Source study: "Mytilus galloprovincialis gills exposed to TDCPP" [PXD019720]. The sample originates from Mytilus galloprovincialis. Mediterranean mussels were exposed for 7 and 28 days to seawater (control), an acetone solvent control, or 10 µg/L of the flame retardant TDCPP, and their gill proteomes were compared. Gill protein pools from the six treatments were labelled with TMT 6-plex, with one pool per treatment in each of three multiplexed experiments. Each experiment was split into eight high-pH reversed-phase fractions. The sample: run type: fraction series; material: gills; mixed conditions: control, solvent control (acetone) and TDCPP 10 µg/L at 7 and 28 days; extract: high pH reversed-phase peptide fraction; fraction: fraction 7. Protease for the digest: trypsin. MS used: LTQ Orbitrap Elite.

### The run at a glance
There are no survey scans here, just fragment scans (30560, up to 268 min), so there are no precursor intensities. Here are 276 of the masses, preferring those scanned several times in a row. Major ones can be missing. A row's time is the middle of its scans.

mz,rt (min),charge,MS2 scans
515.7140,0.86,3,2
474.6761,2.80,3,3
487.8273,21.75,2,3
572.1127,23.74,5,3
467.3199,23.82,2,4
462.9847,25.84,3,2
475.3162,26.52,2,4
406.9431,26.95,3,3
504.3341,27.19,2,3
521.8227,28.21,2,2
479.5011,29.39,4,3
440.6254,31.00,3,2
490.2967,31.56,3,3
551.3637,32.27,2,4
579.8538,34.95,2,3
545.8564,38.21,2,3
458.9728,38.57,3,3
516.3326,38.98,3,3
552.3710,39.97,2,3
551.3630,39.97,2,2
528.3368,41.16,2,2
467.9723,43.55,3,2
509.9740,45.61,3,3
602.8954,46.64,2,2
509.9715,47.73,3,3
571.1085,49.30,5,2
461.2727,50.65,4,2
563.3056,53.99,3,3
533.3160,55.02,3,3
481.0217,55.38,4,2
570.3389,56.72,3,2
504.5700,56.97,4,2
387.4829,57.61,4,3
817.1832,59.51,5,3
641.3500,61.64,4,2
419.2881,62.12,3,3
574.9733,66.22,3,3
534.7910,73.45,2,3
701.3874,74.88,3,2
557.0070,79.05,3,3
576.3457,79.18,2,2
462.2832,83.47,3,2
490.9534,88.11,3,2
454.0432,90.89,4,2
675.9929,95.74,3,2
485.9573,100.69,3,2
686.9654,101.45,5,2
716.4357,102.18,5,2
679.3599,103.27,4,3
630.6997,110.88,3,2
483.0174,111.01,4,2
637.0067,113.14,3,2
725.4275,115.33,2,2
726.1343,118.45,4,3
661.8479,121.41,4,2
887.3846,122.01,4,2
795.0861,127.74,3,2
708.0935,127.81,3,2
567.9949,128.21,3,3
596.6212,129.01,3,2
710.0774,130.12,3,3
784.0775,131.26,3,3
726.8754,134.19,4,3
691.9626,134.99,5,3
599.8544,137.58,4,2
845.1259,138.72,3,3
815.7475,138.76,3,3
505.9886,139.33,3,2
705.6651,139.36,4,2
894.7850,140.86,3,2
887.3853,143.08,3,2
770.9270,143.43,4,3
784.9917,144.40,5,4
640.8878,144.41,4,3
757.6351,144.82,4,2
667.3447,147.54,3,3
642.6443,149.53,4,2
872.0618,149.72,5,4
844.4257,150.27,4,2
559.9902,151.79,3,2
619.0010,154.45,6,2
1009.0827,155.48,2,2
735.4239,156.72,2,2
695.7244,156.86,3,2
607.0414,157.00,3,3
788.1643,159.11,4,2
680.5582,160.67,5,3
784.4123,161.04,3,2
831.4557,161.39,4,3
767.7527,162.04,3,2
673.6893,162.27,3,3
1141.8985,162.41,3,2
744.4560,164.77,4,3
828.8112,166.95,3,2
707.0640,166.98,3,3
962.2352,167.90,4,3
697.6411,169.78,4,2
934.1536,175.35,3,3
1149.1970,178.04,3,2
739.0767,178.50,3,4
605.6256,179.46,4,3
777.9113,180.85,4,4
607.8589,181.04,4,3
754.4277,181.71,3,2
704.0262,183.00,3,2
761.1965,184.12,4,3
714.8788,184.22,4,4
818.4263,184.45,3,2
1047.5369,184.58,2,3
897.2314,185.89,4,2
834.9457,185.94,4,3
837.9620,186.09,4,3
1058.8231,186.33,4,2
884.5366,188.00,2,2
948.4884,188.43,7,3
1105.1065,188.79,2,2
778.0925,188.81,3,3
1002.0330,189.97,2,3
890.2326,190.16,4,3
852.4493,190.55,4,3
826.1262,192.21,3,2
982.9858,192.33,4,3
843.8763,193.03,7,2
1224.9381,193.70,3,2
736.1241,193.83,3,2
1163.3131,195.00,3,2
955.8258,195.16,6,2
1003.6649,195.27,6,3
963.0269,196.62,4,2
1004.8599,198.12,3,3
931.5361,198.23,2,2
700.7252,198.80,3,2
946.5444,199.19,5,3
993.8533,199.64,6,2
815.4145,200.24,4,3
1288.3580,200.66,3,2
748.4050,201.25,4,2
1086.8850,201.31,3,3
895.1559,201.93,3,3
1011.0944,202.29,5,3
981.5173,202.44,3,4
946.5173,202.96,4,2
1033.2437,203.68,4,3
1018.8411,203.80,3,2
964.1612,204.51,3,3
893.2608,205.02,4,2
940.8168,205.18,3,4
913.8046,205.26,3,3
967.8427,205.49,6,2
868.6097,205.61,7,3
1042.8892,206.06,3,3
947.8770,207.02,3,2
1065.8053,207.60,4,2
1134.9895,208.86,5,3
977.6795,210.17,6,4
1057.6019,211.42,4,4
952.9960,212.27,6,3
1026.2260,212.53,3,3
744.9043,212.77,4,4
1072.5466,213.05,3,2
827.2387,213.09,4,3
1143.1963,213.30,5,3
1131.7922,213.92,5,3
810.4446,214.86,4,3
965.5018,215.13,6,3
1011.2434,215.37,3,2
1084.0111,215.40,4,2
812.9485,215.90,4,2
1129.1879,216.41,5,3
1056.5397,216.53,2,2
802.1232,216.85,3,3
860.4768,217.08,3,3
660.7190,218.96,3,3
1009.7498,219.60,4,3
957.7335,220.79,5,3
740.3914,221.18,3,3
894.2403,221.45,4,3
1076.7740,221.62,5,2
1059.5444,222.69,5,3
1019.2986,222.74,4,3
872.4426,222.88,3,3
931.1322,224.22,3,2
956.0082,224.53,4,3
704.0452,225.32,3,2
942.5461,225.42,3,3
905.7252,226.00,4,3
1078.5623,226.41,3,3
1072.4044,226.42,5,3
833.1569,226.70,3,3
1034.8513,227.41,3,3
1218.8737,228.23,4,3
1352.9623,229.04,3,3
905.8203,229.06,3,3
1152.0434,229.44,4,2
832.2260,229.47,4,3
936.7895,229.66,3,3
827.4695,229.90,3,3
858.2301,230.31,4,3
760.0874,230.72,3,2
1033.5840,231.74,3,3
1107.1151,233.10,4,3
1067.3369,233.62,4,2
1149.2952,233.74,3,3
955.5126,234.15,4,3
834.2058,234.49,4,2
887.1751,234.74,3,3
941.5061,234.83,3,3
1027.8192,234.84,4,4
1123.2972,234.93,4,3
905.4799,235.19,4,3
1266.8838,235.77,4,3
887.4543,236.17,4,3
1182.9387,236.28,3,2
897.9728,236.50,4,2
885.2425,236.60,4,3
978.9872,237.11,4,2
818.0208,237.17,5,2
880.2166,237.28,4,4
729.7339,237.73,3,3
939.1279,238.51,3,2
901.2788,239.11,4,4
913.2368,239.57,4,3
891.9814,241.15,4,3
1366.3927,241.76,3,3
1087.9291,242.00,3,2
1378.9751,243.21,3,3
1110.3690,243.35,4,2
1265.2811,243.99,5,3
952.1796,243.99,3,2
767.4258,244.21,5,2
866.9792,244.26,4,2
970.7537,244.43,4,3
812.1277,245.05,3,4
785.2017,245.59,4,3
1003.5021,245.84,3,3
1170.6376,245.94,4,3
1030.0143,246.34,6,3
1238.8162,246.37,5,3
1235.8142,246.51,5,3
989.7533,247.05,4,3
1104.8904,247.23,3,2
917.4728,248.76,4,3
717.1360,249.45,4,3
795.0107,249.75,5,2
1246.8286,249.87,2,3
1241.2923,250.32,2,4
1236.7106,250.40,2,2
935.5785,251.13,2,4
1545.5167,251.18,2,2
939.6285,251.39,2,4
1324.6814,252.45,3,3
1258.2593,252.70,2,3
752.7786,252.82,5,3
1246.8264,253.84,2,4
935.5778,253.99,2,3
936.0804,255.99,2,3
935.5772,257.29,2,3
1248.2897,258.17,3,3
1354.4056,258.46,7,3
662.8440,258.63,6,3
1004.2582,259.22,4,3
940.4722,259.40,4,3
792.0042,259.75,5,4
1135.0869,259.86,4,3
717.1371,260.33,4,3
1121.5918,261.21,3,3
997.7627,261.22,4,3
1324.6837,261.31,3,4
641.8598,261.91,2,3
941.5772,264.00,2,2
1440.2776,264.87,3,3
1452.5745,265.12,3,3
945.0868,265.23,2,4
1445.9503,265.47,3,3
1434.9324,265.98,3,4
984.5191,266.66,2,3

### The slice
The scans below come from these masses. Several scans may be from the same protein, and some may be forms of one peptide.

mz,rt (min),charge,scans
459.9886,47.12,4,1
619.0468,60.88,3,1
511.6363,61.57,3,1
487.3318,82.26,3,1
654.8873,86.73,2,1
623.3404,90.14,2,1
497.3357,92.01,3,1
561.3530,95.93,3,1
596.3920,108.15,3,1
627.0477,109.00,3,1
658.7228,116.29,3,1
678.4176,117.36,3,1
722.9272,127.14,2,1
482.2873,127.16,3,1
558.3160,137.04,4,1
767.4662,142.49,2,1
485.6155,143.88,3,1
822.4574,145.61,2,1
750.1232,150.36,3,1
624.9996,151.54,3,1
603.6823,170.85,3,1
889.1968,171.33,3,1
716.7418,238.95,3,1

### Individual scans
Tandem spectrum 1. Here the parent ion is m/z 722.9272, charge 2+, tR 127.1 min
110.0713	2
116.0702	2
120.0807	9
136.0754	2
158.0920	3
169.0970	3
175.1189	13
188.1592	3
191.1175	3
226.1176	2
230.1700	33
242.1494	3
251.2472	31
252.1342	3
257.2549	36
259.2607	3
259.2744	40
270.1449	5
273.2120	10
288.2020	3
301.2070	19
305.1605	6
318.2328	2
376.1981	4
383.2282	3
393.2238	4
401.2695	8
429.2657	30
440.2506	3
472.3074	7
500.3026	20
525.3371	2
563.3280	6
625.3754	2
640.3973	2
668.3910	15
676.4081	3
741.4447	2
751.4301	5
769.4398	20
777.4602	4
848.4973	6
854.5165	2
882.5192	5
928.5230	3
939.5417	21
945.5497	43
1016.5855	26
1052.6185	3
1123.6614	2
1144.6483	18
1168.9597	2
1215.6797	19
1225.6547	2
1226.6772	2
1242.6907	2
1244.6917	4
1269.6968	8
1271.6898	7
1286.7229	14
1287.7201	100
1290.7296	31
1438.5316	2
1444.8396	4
Ion assignments: [(175.1189, "y1 +R"), (393.2238, "y3 +AF"), (563.3280, "y5 +GL"), (676.4081, "y6 +I"), (777.4602, "y7 +T"), (848.4973, "y8 +A"), (945.5497, "y9 +P"), (1016.5855, "y10 +A"), (1144.6483, "y11 +Q"), (301.2070, "b1 +[TMT6plex]-A"), (429.2657, "b2 +Q"), (500.3026, "b3 +A"), (668.3910, "b5 +PA"), (769.4398, "b6 +T"), (882.5192, "b7 +I"), (939.5417, "b8 +G"), (1052.6185, "b9 +L"), (1123.6614, "b10 +A"), (158.0920, "y1-NH3"), (305.1605, "y2-NH3"), (376.1981, "y3-NH3"), (928.5230, "y9-NH3"), (751.4301, "b6-H2O"), (273.2120, "a1"), (401.2695, "a2"), (472.3074, "a3"), (640.3973, "a5"), (741.4447, "a6"), (1444.8396, "precursor"), (169.0970, "internal AP"), (242.1494, "internal GLA"), (252.1342, "internal PAT-H2O"), (270.1449, "internal PAT"), (383.2282, "internal PATI"), (440.2506, "internal PATIG"), (120.0807, "F immonium"), (230.1700, "whole tag")]
Best candidate: [TMT6plex]-AQAPATIGLAFR
Match confidence: 99%
Runners-up: none found
From: Elongin-B (MGAL_10B029034, A0A8B6FP56)

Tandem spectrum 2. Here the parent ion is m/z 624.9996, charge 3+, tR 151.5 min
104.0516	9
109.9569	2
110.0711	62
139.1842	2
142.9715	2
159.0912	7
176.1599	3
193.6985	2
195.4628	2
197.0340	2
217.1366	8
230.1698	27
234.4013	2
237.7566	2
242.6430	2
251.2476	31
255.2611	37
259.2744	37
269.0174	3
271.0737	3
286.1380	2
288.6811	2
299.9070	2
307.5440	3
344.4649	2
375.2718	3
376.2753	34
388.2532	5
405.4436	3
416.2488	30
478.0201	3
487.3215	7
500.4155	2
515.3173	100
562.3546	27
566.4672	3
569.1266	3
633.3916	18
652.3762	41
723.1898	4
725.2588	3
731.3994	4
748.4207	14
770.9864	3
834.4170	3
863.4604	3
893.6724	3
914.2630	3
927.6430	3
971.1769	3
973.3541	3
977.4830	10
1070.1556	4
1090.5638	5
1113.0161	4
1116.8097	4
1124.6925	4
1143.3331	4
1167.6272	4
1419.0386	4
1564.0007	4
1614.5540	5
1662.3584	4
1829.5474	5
Ion assignments: [(376.2753, "y1 +K[TMT6plex]"), (562.3546, "y2 +W"), (633.3916, "y3 +A"), (748.4207, "y4 +D"), (977.4830, "y6 +DN"), (1090.5638, "y7 +I"), (416.2488, "b1 +[TMT6plex]-W"), (515.3173, "b2 +V"), (652.3762, "b3 +H"), (388.2532, "a1"), (487.3215, "a2"), (104.0516, "M immonium"), (110.0711, "H immonium"), (159.0912, "W immonium"), (230.1698, "whole tag")]
Best candidate: [TMT6plex]-WVHMIDNDAWK[TMT6plex]
Match confidence: 99%
Runners-up: none found
From: Uncharacterized protein (MGAL_10B003754, A0A8B6D6S3)

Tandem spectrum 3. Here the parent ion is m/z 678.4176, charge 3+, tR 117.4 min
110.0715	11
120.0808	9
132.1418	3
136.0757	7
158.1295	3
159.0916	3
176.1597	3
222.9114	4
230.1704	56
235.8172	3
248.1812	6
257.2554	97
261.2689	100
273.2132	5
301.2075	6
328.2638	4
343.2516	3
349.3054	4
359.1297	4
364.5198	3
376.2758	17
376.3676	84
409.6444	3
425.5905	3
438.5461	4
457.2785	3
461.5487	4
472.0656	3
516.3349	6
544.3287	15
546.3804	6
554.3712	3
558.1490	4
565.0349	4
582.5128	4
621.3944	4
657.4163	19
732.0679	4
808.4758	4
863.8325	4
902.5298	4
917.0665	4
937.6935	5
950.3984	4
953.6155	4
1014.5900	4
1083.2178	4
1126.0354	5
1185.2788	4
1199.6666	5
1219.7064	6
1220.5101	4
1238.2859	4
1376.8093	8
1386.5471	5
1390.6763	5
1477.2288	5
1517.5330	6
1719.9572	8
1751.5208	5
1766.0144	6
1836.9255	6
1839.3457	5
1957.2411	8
Ion assignments: [(376.2758, "y1 +K[TMT6plex]"), (546.3804, "y3 +VA"), (808.4758, "y5 +DF"), (301.2075, "b1 +[TMT6plex]-A"), (544.3287, "b4 +GSV"), (657.4163, "b5 +L"), (273.2132, "a1"), (516.3349, "a4"), (120.0808, "F immonium"), (230.1704, "whole tag")]
Best candidate: [TMT6plex]-AGSVLPNK[TMT6plex]DFVAK[TMT6plex]
Match confidence: 90%
Runners-up: none found
From: Spermatogenesis-associated protein 20-like TRX domain-containing protein (MGAL_10B087539, A0A8B6CKT3)

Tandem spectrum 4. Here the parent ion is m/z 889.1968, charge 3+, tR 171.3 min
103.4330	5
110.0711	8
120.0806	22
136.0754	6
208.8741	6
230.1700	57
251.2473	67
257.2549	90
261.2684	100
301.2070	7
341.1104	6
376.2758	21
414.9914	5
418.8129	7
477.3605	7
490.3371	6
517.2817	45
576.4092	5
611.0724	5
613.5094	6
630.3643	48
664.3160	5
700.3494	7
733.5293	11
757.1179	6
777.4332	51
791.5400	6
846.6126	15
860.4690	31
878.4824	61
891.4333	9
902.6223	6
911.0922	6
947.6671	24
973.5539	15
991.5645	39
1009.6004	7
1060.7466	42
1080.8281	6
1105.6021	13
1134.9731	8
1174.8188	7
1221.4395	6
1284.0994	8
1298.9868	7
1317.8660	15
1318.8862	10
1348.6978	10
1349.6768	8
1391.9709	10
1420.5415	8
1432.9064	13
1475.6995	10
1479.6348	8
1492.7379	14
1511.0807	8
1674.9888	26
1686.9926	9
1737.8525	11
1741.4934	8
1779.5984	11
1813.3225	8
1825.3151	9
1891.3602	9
Ion assignments: [(376.2758, "y1 +K[TMT6plex]"), (733.5293, "y2 +K[TMT6plex]"), (846.6126, "y3 +L"), (947.6671, "y4 +T"), (1060.7466, "y5 +I"), (1317.8660, "y8 +SGI"), (1432.9064, "y9 +D"), (1674.9888, "y11 +NQ"), (301.2070, "b1 +[TMT6plex]-A"), (517.2817, "b3 +TD"), (630.3643, "b4 +L"), (777.4332, "b5 +F"), (878.4824, "b6 +T"), (991.5645, "b7 +I"), (1105.6021, "b8 +N"), (1348.6978, "b10 +QD"), (1492.7379, "b12 +SG"), (1009.6004, "y14-H2O++"), (860.4690, "b6-H2O"), (973.5539, "b7-H2O"), (1475.6995, "b12-NH3"), (120.0806, "F immonium"), (230.1700, "whole tag")]
Best candidate: [TMT6plex]-ATDLFTINQDSGIITLK[TMT6plex]K[TMT6plex]
Match confidence: 99%
Runners-up: none found
From: Protocadherin Fat 4 (MGAL_10B068602, A0A8B6FW24)

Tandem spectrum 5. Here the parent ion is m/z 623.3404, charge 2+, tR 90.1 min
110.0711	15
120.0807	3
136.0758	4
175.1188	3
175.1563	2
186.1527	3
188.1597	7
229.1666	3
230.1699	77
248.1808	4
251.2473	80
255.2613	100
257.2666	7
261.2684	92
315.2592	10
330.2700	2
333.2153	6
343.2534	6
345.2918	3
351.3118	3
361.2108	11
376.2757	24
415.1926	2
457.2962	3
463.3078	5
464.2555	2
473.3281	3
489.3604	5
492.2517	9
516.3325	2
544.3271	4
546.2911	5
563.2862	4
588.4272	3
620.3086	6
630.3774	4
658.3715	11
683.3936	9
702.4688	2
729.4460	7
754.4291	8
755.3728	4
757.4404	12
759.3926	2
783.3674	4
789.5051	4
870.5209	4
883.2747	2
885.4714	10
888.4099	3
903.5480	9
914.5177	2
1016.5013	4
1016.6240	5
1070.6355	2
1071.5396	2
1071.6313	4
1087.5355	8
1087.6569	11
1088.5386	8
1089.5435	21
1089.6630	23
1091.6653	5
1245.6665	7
Ion assignments: [(376.2757, "y1 +K[TMT6plex]"), (463.3078, "y2 +S"), (683.3936, "y4 +GY"), (754.4291, "y5 +A"), (885.4714, "y6 +M"), (361.2108, "b1 +[TMT6plex]-M"), (492.2517, "b2 +M"), (563.2862, "b3 +A"), (620.3086, "b4 +G"), (783.3674, "b5 +Y"), (333.2153, "a1"), (464.2555, "a2"), (755.3728, "a5"), (1245.6665, "precursor"), (136.0758, "Y immonium"), (230.1699, "whole tag")]
Best candidate: [TMT6plex]-MMAGYSK[TMT6plex]
Match confidence: 90%
Runners-up: none found
From: Nesprin-1 (MGAL_10B092269, A0A8B6GHV0)
Probably mixed in: [TMT6plex]-LNSNVIK[TMT6plex], charge 2, m/z 623.40; its peaks: b2 457.2962, y2 489.3604, b3 544.3271, y3 588.4272, b4 658.3715, y4 702.4688, b5 757.4404, y5 789.5051, b6 870.5209, y6 903.5480

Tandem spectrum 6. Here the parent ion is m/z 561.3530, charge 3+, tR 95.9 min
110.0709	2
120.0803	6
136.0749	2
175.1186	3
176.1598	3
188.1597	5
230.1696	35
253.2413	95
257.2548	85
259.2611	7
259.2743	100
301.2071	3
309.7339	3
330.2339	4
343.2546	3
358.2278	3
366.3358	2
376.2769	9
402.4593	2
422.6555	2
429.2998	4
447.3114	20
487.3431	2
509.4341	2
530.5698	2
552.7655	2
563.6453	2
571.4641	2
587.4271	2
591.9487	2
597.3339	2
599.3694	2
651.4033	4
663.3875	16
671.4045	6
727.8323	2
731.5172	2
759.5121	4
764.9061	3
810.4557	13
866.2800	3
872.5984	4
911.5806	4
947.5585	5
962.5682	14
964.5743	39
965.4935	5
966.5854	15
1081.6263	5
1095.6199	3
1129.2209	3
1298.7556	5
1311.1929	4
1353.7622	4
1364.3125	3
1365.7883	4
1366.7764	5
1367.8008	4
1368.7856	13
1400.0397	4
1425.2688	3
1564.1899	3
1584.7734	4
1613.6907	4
Ion assignments: [(376.2769, "y1 +K[TMT6plex]"), (447.3114, "y2 +A"), (663.3875, "y4 +TD"), (810.4557, "y5 +F"), (1095.6199, "y8 +ATI"), (587.4271, "b1 +[TMT6plex]-K[TMT6plex]"), (759.5121, "b3 +AT"), (872.5984, "b4 +I"), (429.2998, "y2-H2O"), (731.5172, "a3"), (120.0803, "F immonium"), (230.1696, "whole tag")]
Best candidate: [TMT6plex]-K[TMT6plex]ATIFTDAK[TMT6plex]
Match confidence: 90%
Runners-up: none found
From: Elongin-B (MGAL_10B029034, A0A8B6FP56)

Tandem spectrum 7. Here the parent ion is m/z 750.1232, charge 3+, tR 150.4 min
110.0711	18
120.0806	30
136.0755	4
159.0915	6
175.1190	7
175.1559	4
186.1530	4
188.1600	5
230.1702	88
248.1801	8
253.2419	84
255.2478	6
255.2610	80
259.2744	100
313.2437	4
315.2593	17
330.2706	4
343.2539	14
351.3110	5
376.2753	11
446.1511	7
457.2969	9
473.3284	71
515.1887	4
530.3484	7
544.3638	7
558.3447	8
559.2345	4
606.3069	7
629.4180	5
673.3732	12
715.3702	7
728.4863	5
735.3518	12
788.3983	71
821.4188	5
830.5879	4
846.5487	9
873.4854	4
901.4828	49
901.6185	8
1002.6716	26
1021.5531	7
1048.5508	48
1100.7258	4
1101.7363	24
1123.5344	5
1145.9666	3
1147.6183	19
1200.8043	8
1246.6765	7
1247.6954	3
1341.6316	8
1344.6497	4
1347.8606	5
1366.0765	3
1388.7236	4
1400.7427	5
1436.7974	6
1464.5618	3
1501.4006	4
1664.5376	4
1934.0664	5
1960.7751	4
Ion assignments: [(376.2753, "y1 +K[TMT6plex]"), (473.3284, "y2 +P"), (830.5879, "y3 +K[TMT6plex]"), (901.6185, "y4 +A"), (1002.6716, "y5 +T"), (1101.7363, "y6 +V"), (1200.8043, "y7 +V"), (343.2539, "b1 +[TMT6plex]-I"), (457.2969, "b2 +N"), (558.3447, "b3 +T"), (673.3732, "b4 +D"), (788.3983, "b5 +D"), (901.4828, "b6 +L"), (1048.5508, "b7 +F"), (1147.6183, "b8 +V"), (1246.6765, "b9 +V"), (315.2593, "a1"), (530.3484, "a3"), (873.4854, "a6"), (446.1511, "internal NTDD"), (629.4180, "internal VTAK[TMT6plex]"), (120.0806, "F immonium"), (230.1702, "whole tag")]
Best candidate: [TMT6plex]-INTDDLFVVTAK[TMT6plex]PK[TMT6plex]
Match confidence: 99%
Runners-up: none found
From: Caspase family p20 domain-containing protein (MGAL_10B085794, A0A8B6GPT5)

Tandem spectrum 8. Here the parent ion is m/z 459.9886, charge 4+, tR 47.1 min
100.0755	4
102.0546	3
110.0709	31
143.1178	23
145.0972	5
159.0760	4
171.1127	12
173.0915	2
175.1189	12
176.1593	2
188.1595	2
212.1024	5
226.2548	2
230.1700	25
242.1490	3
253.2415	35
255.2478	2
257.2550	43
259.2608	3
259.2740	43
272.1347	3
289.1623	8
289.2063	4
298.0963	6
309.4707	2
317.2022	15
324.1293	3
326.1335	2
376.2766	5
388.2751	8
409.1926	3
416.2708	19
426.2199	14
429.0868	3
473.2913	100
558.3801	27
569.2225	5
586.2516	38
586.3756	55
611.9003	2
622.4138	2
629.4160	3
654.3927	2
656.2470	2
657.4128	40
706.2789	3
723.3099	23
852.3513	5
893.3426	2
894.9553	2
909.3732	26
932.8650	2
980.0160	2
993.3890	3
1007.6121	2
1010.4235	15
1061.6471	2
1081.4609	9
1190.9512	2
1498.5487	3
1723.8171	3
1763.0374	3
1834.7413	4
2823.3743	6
Ion assignments: [(175.1189, "y1 +R"), (289.1623, "y2 +N"), (426.2199, "y3 +H"), (586.2516, "y4 +C[Carbamidomethyl]"), (723.3099, "y5 +H"), (852.3513, "y6 +E"), (909.3732, "y7 +G"), (1010.4235, "y8 +T"), (1081.4609, "y9 +A"), (317.2022, "b1 +[TMT6plex]-S"), (416.2708, "b2 +V"), (473.2913, "b3 +G"), (586.3756, "b4 +I"), (657.4128, "b5 +A"), (272.1347, "y2-NH3"), (409.1926, "y3-NH3"), (569.2225, "y4-NH3"), (706.2789, "y5-NH3"), (993.3890, "y8-NH3"), (289.2063, "a1"), (388.2751, "a2"), (558.3801, "a4"), (629.4160, "a5"), (143.1178, "internal GI-CO"), (145.0972, "internal AT-CO"), (159.0760, "internal TG"), (171.1127, "internal GI"), (173.0915, "internal AT"), (242.1490, "internal GIA"), (298.0963, "internal HC[Carbamidomethyl]"), (324.1293, "internal GEH"), (102.0546, "E immonium"), (110.0709, "H immonium"), (230.1700, "whole tag")]
Best candidate: [TMT6plex]-SVGIAVATGEHC[Carbamidomethyl]HNR
Match confidence: 99%
Runners-up: none found
From: L-fuconate dehydratase (MGAL_10B060508, A0A8B6E389)

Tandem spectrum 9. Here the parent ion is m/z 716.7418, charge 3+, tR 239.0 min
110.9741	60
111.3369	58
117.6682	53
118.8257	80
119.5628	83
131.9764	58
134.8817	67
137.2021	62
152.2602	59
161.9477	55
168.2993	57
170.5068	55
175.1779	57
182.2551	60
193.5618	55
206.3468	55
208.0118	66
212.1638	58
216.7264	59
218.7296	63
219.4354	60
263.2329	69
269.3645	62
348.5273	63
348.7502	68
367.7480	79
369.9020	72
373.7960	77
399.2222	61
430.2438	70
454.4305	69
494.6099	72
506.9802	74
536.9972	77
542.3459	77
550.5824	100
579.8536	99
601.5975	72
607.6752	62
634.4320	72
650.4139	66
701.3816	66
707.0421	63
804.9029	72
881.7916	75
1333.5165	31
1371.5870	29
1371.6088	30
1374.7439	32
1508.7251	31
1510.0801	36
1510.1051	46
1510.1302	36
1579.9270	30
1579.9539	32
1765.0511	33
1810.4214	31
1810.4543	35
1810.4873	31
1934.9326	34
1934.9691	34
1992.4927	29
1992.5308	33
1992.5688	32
Ion assignments: none made
Best candidate: not identified

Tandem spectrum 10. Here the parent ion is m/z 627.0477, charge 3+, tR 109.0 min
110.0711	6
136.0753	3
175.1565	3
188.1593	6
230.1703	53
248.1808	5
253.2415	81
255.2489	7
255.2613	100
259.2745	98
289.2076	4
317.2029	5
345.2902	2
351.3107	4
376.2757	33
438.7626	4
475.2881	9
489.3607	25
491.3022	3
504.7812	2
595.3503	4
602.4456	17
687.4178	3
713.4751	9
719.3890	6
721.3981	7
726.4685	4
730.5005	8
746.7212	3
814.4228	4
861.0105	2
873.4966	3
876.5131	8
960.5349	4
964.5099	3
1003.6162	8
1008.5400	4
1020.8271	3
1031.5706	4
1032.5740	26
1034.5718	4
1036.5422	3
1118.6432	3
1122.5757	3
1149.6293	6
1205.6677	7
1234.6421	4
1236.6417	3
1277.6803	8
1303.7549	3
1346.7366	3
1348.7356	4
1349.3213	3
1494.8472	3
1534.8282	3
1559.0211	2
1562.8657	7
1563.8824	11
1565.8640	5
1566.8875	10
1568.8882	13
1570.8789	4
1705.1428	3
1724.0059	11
Ion assignments: [(376.2757, "y1 +K[TMT6plex]"), (489.3607, "y2 +L"), (602.4456, "y3 +L"), (730.5005, "y4 +Q"), (1003.6162, "y6 +C[Carbamidomethyl]L"), (1118.6432, "y7 +D"), (1205.6677, "y8 +S"), (317.2029, "b1 +[TMT6plex]-S"), (876.5131, "b4 +K[TMT6plex]SD"), (438.7626, "b4++"), (1036.5422, "b5 +C[Carbamidomethyl]"), (1149.6293, "b6 +L"), (1277.6803, "b7 +Q"), (713.4751, "y4-NH3"), (289.2076, "a1"), (230.1703, "whole tag")]
Best candidate: [TMT6plex]-SK[TMT6plex]SDC[Carbamidomethyl]LQLLK[TMT6plex]
Match confidence: 99%
Runners-up: none found
From: Nesprin-1 (MGAL_10B092269, A0A8B6GHV0)

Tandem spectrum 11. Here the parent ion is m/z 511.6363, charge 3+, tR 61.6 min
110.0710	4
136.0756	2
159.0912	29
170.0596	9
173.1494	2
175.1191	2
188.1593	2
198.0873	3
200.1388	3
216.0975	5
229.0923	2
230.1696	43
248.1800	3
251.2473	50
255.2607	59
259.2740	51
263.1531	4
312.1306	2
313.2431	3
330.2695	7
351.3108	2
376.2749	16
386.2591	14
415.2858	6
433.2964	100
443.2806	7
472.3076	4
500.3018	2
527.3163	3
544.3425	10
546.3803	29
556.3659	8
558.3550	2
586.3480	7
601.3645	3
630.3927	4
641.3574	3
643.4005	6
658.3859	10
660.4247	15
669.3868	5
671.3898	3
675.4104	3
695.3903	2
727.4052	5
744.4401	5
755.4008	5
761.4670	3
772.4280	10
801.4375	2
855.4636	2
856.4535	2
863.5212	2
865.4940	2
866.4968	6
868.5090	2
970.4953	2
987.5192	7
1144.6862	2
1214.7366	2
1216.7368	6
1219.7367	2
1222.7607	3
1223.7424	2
Ion assignments: [(376.2749, "y1 +K[TMT6plex]"), (433.2964, "y2 +G"), (546.3803, "y3 +I"), (660.4247, "y4 +N"), (761.4670, "y5 +T"), (544.3425, "b2 +WK[TMT6plex]"), (601.3645, "b3 +G"), (658.3859, "b4 +G"), (772.4280, "b5 +N"), (987.5192, "b7 +TN"), (415.2858, "y2-H2O"), (643.4005, "y4-NH3"), (744.4401, "y5-NH3"), (527.3163, "b2-NH3"), (641.3574, "b4-NH3"), (755.4008, "b5-NH3"), (855.4636, "b6-H2O"), (856.4535, "b6-NH3"), (970.4953, "b7-NH3"), (630.3927, "a4"), (198.0873, "internal NT-H2O"), (216.0975, "internal NT"), (229.0923, "internal GGN"), (472.3076, "internal K[TMT6plex]GG"), (586.3480, "internal K[TMT6plex]GGN"), (159.0912, "W immonium"), (230.1696, "whole tag")]
Best candidate: WK[TMT6plex]GGNTNIGK[TMT6plex]
Match confidence: 99%
Runners-up: none found
From: Shell nacre collagen-like protein 1 (A0A0K0PUP6)

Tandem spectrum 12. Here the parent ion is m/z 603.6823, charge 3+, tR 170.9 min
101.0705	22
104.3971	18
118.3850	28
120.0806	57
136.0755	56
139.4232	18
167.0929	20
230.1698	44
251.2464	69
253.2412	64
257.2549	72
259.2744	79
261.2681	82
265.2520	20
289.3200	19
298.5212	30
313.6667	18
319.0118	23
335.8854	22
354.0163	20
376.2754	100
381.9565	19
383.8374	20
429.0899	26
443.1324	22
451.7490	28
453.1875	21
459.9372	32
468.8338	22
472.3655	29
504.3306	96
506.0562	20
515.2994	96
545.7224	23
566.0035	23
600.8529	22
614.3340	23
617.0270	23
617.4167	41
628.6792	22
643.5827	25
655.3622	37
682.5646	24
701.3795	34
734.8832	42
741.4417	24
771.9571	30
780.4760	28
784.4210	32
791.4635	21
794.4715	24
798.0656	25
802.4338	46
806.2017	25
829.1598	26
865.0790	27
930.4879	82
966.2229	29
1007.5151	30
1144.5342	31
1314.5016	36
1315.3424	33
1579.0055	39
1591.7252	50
Ion assignments: [(376.2754, "y1 +K[TMT6plex]"), (504.3306, "y2 +Q"), (617.4167, "y3 +L"), (780.4760, "y4 +Y"), (515.2994, "b3 +[TMT6plex]-GID"), (701.3795, "b4 +W"), (802.4338, "b5 +T"), (930.4879, "b6 +Q"), (784.4210, "b5-H2O"), (101.0705, "Q immonium"), (136.0755, "Y immonium"), (230.1698, "whole tag")]
Best candidate: [TMT6plex]-GIDWTQVYLQK[TMT6plex]
Match confidence: 99%
Runners-up: none found
From: G protein-coupled receptor kinase (MGAL_10B032555, A0A8B6DV23)

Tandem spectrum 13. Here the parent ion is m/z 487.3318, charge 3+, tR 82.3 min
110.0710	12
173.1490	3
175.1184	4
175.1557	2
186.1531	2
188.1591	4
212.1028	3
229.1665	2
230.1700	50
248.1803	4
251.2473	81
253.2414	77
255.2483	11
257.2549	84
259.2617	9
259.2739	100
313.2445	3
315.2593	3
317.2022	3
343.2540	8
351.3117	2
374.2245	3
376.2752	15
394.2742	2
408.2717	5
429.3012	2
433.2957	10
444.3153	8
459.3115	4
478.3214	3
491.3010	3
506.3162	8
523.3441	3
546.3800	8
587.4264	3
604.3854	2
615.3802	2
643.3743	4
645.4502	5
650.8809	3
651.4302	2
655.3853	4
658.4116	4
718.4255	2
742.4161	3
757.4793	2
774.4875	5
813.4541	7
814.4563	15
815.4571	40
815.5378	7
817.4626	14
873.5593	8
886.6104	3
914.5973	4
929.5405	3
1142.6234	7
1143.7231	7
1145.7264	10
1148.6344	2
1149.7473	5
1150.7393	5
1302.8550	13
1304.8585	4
Ion assignments: [(376.2752, "y1 +K[TMT6plex]"), (433.2957, "y2 +G"), (546.3800, "y3 +I"), (645.4502, "y4 +V"), (774.4875, "y5 +E"), (873.5593, "y6 +V"), (587.4264, "b1 +[TMT6plex]-K[TMT6plex]"), (815.5378, "b3 +VE"), (408.2717, "b3++"), (914.5973, "b4 +V"), (886.6104, "a4"), (230.1700, "whole tag")]
Best candidate: [TMT6plex]-K[TMT6plex]VEVIGK[TMT6plex]
Match confidence: 90%
Runners-up: none found
From: Nesprin-1 (MGAL_10B092269, A0A8B6GHV0)

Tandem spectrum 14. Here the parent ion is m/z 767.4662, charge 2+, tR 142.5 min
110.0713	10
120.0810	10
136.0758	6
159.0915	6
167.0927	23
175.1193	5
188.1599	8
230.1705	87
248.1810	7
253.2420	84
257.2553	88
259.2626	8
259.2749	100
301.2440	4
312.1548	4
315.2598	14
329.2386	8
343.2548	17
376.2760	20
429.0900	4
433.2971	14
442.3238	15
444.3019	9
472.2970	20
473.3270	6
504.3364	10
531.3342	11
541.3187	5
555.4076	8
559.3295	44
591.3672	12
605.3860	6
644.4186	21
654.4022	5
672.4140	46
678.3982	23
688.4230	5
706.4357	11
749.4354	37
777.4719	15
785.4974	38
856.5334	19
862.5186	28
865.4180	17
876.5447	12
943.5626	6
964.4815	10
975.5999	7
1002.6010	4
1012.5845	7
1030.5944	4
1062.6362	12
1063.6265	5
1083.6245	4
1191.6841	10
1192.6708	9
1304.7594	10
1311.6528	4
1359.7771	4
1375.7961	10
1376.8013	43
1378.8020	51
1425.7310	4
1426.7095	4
Ion assignments: [(376.2760, "y1 +K[TMT6plex]"), (433.2971, "y2 +G"), (504.3364, "y3 +A"), (591.3672, "y4 +S"), (678.3982, "y5 +S"), (749.4354, "y6 +A"), (862.5186, "y7 +I"), (975.5999, "y8 +I"), (1062.6362, "y9 +S"), (1191.6841, "y10 +E"), (343.2548, "b1 +[TMT6plex]-L"), (472.2970, "b2 +E"), (559.3295, "b3 +S"), (672.4140, "b4 +I"), (785.4974, "b5 +I"), (856.5334, "b6 +A"), (943.5626, "b7 +S"), (1030.5944, "b8 +S"), (541.3187, "b3-H2O"), (654.4022, "b4-H2O"), (1012.5845, "b8-H2O"), (1083.6245, "b9-H2O"), (315.2598, "a1"), (444.3019, "a2"), (531.3342, "a3"), (644.4186, "a4"), (1002.6010, "a8"), (230.1705, "whole tag")]
Best candidate: [TMT6plex]-LESIIASSAGK[TMT6plex]
Match confidence: 99%
Runners-up: none found
From: Thioredoxin 1 (MGAL_10B034854, A0A8B6E8Z9)

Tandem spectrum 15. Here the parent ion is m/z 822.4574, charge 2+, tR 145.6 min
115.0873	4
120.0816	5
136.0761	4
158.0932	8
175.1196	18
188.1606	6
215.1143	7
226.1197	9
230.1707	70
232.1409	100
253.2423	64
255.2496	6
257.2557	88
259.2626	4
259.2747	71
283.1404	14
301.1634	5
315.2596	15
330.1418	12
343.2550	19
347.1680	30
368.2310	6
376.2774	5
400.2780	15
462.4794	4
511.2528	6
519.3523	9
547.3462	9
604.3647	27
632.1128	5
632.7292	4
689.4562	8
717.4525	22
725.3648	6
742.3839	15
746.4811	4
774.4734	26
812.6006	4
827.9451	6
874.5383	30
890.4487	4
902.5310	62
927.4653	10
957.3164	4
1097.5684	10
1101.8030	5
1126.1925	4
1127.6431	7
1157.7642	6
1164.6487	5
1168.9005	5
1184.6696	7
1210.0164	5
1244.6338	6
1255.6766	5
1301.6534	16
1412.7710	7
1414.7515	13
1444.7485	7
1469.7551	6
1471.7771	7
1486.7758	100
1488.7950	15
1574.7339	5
Ion assignments: [(175.1196, "y1 +R"), (232.1409, "y2 +G"), (347.1680, "y3 +N[Deamidated]"), (742.3839, "y7"), (927.4653, "y9 +GQ"), (1097.5684, "y11 +GL"), (1244.6338, "y12 +F"), (1301.6534, "y13 +G"), (343.2550, "b1 +[TMT6plex]-L"), (400.2780, "b2 +G"), (547.3462, "b3 +F"), (604.3647, "b4 +G"), (717.4525, "b5 +L"), (774.4734, "b6 +G"), (902.5310, "b7 +Q"), (1127.6431, "b9 +PQ"), (1184.6696, "b10 +G"), (1412.7710, "b12 +IN[Deamidated]"), (158.0932, "y1-NH3"), (215.1143, "y2-NH3"), (330.1418, "y3-NH3"), (725.3648, "y7-NH3"), (315.2596, "a1"), (519.3523, "a3"), (689.4562, "a5"), (746.4811, "a6"), (874.5383, "a7"), (226.1197, "internal QP"), (283.1404, "internal GQP"), (511.2528, "internal PQGIN[Deamidated]"), (120.0816, "F immonium"), (230.1707, "whole tag")]
Best candidate: [TMT6plex]-LGFGLGQPQGIN[Deamidated]GR
Match confidence: 99%
Runners-up: none found
From: UPAR/Ly6 domain-containing protein (MGAL_10B074742, A0A8B6CRP3)

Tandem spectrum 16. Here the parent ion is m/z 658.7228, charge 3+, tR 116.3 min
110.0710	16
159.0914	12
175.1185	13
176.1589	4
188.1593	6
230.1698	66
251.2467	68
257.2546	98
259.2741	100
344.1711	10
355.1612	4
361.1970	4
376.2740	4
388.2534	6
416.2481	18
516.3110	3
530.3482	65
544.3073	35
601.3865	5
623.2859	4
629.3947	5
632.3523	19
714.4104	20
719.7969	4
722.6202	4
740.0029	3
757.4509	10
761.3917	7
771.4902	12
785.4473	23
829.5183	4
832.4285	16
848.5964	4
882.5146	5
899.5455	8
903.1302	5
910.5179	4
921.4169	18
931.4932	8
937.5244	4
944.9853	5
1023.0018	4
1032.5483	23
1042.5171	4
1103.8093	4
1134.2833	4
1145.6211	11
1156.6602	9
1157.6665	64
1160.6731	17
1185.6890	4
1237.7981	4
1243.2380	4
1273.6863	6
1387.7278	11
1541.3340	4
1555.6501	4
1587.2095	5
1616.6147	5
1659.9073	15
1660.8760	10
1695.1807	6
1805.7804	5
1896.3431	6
Ion assignments: [(175.1185, "y1 +R"), (361.1970, "y2 +W"), (632.3523, "y5 +ATV"), (761.3917, "y6 +E"), (832.4285, "y7 +A"), (931.4932, "y8 +V"), (1032.5483, "y9 +T"), (1145.6211, "y10 +L"), (1273.6863, "y11 +Q"), (1387.7278, "y12 +N"), (344.1711, "y2-NH3"), (159.0914, "W immonium"), (230.1698, "whole tag")]
Best candidate: [TMT6plex]-K[TMT6plex]NQLTVAEATVWR
Match confidence: 99%
Runners-up: none found
From: Methyltransferase type 11 domain-containing protein (MGAL_10B049670, A0A8B6H7Z8)

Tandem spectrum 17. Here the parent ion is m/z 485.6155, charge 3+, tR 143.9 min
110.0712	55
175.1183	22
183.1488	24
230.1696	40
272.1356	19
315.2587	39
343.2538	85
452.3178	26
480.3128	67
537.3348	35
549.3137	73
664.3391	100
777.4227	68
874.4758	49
Ion assignments: [(175.1183, "y1 +R"), (549.3137, "y4 +FLN"), (664.3391, "y5 +D"), (777.4227, "y6 +L"), (874.4758, "y7 +P"), (343.2538, "b1 +[TMT6plex]-L"), (480.3128, "b2 +H"), (272.1356, "y2-NH3"), (315.2587, "a1"), (452.3178, "a2"), (110.0712, "H immonium"), (230.1696, "whole tag")]
Best candidate: [TMT6plex]-LHTPLDFLNR
Match confidence: 99%
Runners-up: none found
From: a variant or close relative of Methyltransferase type 11 domain-containing protein (MGAL_10B049670, A0A8B6H7Z8)

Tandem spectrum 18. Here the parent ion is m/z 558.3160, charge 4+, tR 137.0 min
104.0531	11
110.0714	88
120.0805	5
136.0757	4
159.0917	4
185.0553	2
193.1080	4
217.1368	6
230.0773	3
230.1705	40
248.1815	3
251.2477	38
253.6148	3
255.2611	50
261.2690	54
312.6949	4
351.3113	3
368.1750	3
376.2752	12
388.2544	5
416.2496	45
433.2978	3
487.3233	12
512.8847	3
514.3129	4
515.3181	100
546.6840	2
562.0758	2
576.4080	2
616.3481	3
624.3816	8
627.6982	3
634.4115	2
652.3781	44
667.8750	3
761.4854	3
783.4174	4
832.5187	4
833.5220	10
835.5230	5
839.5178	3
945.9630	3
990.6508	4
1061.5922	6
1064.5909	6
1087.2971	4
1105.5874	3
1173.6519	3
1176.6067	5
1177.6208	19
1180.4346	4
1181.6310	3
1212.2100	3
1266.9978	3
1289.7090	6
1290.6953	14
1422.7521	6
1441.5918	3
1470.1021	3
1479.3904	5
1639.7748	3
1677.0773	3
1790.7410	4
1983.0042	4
Against scan 2, the neutral mass is about 357.26 Da heavier. Recurring here: that scan's b1, b2, b3 and y1. Moved by the same mass: scan 2's y3 to 990.6508 (y4 here).
Ion assignments: [(376.2752, "y1 +K[TMT6plex]"), (990.6508, "y4 +AWK[TMT6plex]"), (667.8750, "y7++ +DND"), (416.2496, "b1 +[TMT6plex]-W"), (515.3181, "b2 +V"), (652.3781, "b3 +H"), (783.4174, "b4 +M"), (388.2544, "a1"), (487.3233, "a2"), (624.3816, "a3"), (230.0773, "internal DN"), (368.1750, "internal VHM"), (104.0531, "M immonium"), (110.0714, "H immonium"), (159.0917, "W immonium"), (230.1705, "whole tag")]
Best candidate: [TMT6plex]-WVHMIDNDAWK[TMT6plex]K[TMT6plex]
Match confidence: 90%
Runners-up: none found
From: Uncharacterized protein (MGAL_10B003754, A0A8B6D6S3)

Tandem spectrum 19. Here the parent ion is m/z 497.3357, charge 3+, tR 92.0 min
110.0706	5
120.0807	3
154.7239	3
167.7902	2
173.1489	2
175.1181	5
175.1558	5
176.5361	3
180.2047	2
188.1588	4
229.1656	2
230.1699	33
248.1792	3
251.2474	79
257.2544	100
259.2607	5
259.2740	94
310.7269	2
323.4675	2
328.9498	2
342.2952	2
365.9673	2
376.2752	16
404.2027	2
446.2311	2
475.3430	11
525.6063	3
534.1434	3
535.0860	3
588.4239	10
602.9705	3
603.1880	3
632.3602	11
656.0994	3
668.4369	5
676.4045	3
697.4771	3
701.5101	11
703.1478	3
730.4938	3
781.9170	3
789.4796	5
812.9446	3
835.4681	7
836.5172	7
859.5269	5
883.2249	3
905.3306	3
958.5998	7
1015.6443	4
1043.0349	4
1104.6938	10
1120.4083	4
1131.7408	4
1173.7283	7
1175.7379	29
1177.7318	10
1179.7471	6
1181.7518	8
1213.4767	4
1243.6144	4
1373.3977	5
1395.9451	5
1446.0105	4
Ion assignments: [(376.2752, "y1 +K[TMT6plex]"), (475.3430, "y2 +V"), (588.4239, "y3 +L"), (701.5101, "y4 +L"), (789.4796, "b3 +[TMT6plex]-SK[TMT6plex]D"), (1015.6443, "b5 +LL"), (230.1699, "whole tag")]
Best candidate: [TMT6plex]-SK[TMT6plex]DLLVK[TMT6plex]
Match confidence: 45%
Runners-up: [TMT6plex]-SK[TMT6plex]DILVK[TMT6plex] (prob. 45%)
These differ only by I and L, which have the same mass.
From: Tubulin beta (MGAL_10B024311, A0A8B6EQA6)

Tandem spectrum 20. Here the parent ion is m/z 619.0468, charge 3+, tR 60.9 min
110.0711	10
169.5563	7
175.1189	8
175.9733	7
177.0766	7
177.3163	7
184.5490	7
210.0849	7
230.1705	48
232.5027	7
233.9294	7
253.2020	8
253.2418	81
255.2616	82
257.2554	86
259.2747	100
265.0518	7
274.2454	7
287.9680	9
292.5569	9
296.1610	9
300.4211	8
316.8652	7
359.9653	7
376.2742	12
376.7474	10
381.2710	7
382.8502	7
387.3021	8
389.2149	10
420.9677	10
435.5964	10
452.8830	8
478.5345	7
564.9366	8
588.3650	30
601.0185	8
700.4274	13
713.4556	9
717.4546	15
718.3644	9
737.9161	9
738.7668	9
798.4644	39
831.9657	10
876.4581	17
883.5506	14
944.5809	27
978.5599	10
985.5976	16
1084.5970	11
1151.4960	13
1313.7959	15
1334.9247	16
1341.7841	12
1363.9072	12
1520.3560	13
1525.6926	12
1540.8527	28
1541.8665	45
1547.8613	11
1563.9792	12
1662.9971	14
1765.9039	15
Ion assignments: none made
Best candidate: none found

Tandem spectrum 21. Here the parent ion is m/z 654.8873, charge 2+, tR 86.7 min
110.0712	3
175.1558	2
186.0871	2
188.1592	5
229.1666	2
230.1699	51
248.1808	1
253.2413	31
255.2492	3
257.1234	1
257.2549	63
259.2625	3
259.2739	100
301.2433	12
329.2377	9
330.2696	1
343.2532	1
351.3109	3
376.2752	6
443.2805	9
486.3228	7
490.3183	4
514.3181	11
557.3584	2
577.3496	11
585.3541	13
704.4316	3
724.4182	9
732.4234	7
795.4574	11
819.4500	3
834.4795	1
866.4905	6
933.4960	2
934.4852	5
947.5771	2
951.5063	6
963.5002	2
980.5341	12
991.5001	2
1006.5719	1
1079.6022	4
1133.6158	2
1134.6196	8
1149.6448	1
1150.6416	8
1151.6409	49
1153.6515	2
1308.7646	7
Ion assignments: [(376.2752, "y1 +K[TMT6plex]"), (490.3183, "y2 +N"), (577.3496, "y3 +S"), (724.4182, "y4 +F"), (795.4574, "y5 +A"), (866.4905, "y6 +A"), (980.5341, "y7 +N"), (329.2377, "b1 +[TMT6plex]-V"), (443.2805, "b2 +N"), (514.3181, "b3 +A"), (585.3541, "b4 +A"), (732.4234, "b5 +F"), (819.4500, "b6 +S"), (933.4960, "b7 +N"), (963.5002, "y7-NH3"), (301.2433, "a1"), (486.3228, "a3"), (557.3584, "a4"), (704.4316, "a5"), (1308.7646, "precursor"), (257.1234, "internal NAA"), (230.1699, "whole tag")]
Best candidate: [TMT6plex]-VNAAFSNK[TMT6plex]
Match confidence: 99%
Runners-up: none found
From: Thiaminase-2/PQQC domain-containing protein (MGAL_10B065752, A0A8B6EB99)

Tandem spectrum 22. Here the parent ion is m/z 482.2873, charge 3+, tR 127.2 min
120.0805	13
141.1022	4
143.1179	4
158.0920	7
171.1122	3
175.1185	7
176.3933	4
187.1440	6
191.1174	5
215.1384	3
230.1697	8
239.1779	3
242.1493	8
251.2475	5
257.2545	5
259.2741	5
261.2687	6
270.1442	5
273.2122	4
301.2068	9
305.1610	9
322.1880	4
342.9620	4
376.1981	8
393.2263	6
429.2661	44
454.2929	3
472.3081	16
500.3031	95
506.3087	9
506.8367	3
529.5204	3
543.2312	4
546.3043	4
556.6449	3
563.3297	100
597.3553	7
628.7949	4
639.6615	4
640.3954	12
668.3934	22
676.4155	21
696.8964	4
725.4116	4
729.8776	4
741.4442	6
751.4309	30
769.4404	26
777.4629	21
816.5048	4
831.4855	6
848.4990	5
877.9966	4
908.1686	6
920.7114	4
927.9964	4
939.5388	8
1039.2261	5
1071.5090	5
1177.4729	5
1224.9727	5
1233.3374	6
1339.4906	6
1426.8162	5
Same neutral mass as scan 1, in a different charge state and at about the same time. The peaks in common include scan 1's b6, b8, y1, y3, y5, y6, y7 and y8.
Ion assignments: [(175.1185, "y1 +R"), (322.1880, "y2 +F"), (393.2263, "y3 +A"), (506.3087, "y4 +L"), (563.3297, "y5 +G"), (676.4155, "y6 +I"), (777.4629, "y7 +T"), (848.4990, "y8 +A"), (301.2068, "b1 +[TMT6plex]-A"), (429.2661, "b2 +Q"), (500.3031, "b3 +A"), (597.3553, "b4 +P"), (668.3934, "b5 +A"), (769.4404, "b6 +T"), (939.5388, "b8 +IG"), (158.0920, "y1-NH3"), (305.1610, "y2-NH3"), (376.1981, "y3-NH3"), (546.3043, "y5-NH3"), (751.4309, "b6-H2O"), (273.2122, "a1"), (472.3081, "a3"), (640.3954, "a5"), (741.4442, "a6"), (143.1179, "internal IG-CO"), (171.1122, "internal IG"), (187.1440, "internal TI-CO"), (215.1384, "internal TI"), (242.1493, "internal GLA"), (270.1442, "internal PAT"), (120.0805, "F immonium"), (230.1697, "whole tag")]
Best candidate: [TMT6plex]-AQAPATIGLAFR
Match confidence: 99%
Runners-up: none found
From: Elongin-B (MGAL_10B029034, A0A8B6FP56)

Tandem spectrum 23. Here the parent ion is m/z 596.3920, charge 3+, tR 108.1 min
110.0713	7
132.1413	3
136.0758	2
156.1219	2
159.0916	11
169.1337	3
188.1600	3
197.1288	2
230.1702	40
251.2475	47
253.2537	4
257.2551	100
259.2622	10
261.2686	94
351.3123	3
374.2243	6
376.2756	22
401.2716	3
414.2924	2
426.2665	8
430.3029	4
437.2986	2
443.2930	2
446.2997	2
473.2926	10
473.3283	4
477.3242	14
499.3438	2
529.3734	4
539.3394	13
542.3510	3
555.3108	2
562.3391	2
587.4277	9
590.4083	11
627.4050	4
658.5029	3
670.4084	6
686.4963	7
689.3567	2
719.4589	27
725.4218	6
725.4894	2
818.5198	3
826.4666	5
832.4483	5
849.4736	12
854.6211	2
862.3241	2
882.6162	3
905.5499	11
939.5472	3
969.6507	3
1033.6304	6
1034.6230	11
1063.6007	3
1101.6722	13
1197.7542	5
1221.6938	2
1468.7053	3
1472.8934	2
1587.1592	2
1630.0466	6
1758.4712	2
Ion assignments: [(376.2756, "y1 +K[TMT6plex]"), (477.3242, "y2 +T"), (590.4083, "y3 +I"), (818.5198, "y5 +VE"), (587.4277, "b1 +[TMT6plex]-K[TMT6plex]"), (969.6507, "b5"), (1197.7542, "b7 +VE"), (230.1702, "whole tag")]
Best candidate: [TMT6plex]-K[TMT6plex]ITPAVEITK[TMT6plex]
Match confidence: 99%
Runners-up: none found
From: Uncharacterized protein (MGAL_10B047168, A0A8B6FMT1)
Probably mixed in: [TMT6plex]-GRPPPDITWYK[TMT6plex], charge 3, m/z 596.68; its peaks: b2 443.2930, y2 539.3394, y3 725.4218, y4 826.4666, b6 849.4736, y5 939.5472

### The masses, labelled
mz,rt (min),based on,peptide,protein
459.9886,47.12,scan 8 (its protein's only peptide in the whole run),[TMT6plex]-SVGIAVATGEHC[Carbamidomethyl]HNR,L-fuconate dehydratase (A0A8B6E389) (rests on one peptide)
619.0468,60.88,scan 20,unassigned,-
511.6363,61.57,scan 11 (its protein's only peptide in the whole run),WK[TMT6plex]GGNTNIGK[TMT6plex],Shell nacre collagen-like protein 1 (A0A0K0PUP6) (rests on one peptide)
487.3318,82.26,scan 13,[TMT6plex]-K[TMT6plex]VEVIGK[TMT6plex],Nesprin-1 (A0A8B6GHV0)
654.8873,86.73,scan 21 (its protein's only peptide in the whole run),[TMT6plex]-VNAAFSNK[TMT6plex],Thiaminase-2/PQQC domain-containing protein (A0A8B6EB99) (rests on one peptide)
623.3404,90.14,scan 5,[TMT6plex]-MMAGYSK[TMT6plex],Nesprin-1 (A0A8B6GHV0)
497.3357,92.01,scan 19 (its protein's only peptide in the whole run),[TMT6plex]-SK[TMT6plex]DLLVK[TMT6plex] (I or L uncertain),Tubulin beta (A0A8B6EQA6) (rests on one peptide)
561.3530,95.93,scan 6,[TMT6plex]-K[TMT6plex]ATIFTDAK[TMT6plex],Elongin-B (A0A8B6FP56)
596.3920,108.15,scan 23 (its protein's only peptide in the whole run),[TMT6plex]-K[TMT6plex]ITPAVEITK[TMT6plex],Uncharacterized protein (A0A8B6FMT1) (rests on one peptide)
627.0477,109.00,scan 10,[TMT6plex]-SK[TMT6plex]SDC[Carbamidomethyl]LQLLK[TMT6plex],Nesprin-1 (A0A8B6GHV0)
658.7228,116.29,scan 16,[TMT6plex]-K[TMT6plex]NQLTVAEATVWR,Methyltransferase type 11 domain-containing protein (A0A8B6H7Z8)
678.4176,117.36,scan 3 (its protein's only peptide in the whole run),[TMT6plex]-AGSVLPNK[TMT6plex]DFVAK[TMT6plex],Spermatogenesis-associated protein 20-like TRX domain-containing protein (A0A8B6CKT3) (rests on one peptide)
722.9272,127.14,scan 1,[TMT6plex]-AQAPATIGLAFR,Elongin-B (A0A8B6FP56)
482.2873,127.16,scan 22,[TMT6plex]-AQAPATIGLAFR,Elongin-B (A0A8B6FP56)
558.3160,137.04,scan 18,[TMT6plex]-WVHMIDNDAWK[TMT6plex]K[TMT6plex],Uncharacterized protein (A0A8B6D6S3)
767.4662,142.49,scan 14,[TMT6plex]-LESIIASSAGK[TMT6plex],Thioredoxin 1 (A0A8B6E8Z9)
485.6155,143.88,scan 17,[TMT6plex]-LHTPLDFLNR,a variant or close relative of Methyltransferase type 11 domain-containing protein (A0A8B6H7Z8)
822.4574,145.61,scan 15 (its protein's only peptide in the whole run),[TMT6plex]-LGFGLGQPQGIN[Deamidated]GR,UPAR/Ly6 domain-containing protein (A0A8B6CRP3) (rests on one peptide)
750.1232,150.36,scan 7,[TMT6plex]-INTDDLFVVTAK[TMT6plex]PK[TMT6plex],Caspase family p20 domain-containing protein (A0A8B6GPT5)
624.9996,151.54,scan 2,[TMT6plex]-WVHMIDNDAWK[TMT6plex],Uncharacterized protein (A0A8B6D6S3)
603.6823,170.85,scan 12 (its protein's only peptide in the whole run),[TMT6plex]-GIDWTQVYLQK[TMT6plex],G protein-coupled receptor kinase (A0A8B6DV23) (rests on one peptide)
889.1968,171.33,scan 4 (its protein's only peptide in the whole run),[TMT6plex]-ATDLFTINQDSGIITLK[TMT6plex]K[TMT6plex],Protocadherin Fat 4 (A0A8B6FW24) (rests on one peptide)
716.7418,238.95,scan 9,unassigned,-

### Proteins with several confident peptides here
- Scans 1, 6 and 22: 2 peptides of Elongin-B (MGAL_10B029034, A0A8B6FP56). These scans cover residues 39-47 and 97-108 of its 147 residues.
- Scans 2 and 18: 2 peptides of Uncharacterized protein (MGAL_10B003754, A0A8B6D6S3). These scans cover residues 124-135 of its 217 residues.
- Scans 5, 10 and 13: 3 peptides of Nesprin-1 (MGAL_10B092269, A0A8B6GHV0). These scans cover residues 712-718, 1361-1370 and 1865-1871 of its 2602 residues.
- Scans 16 and 17: 2 peptides of Methyltransferase type 11 domain-containing protein (MGAL_10B049670, A0A8B6H7Z8) or of its close relatives.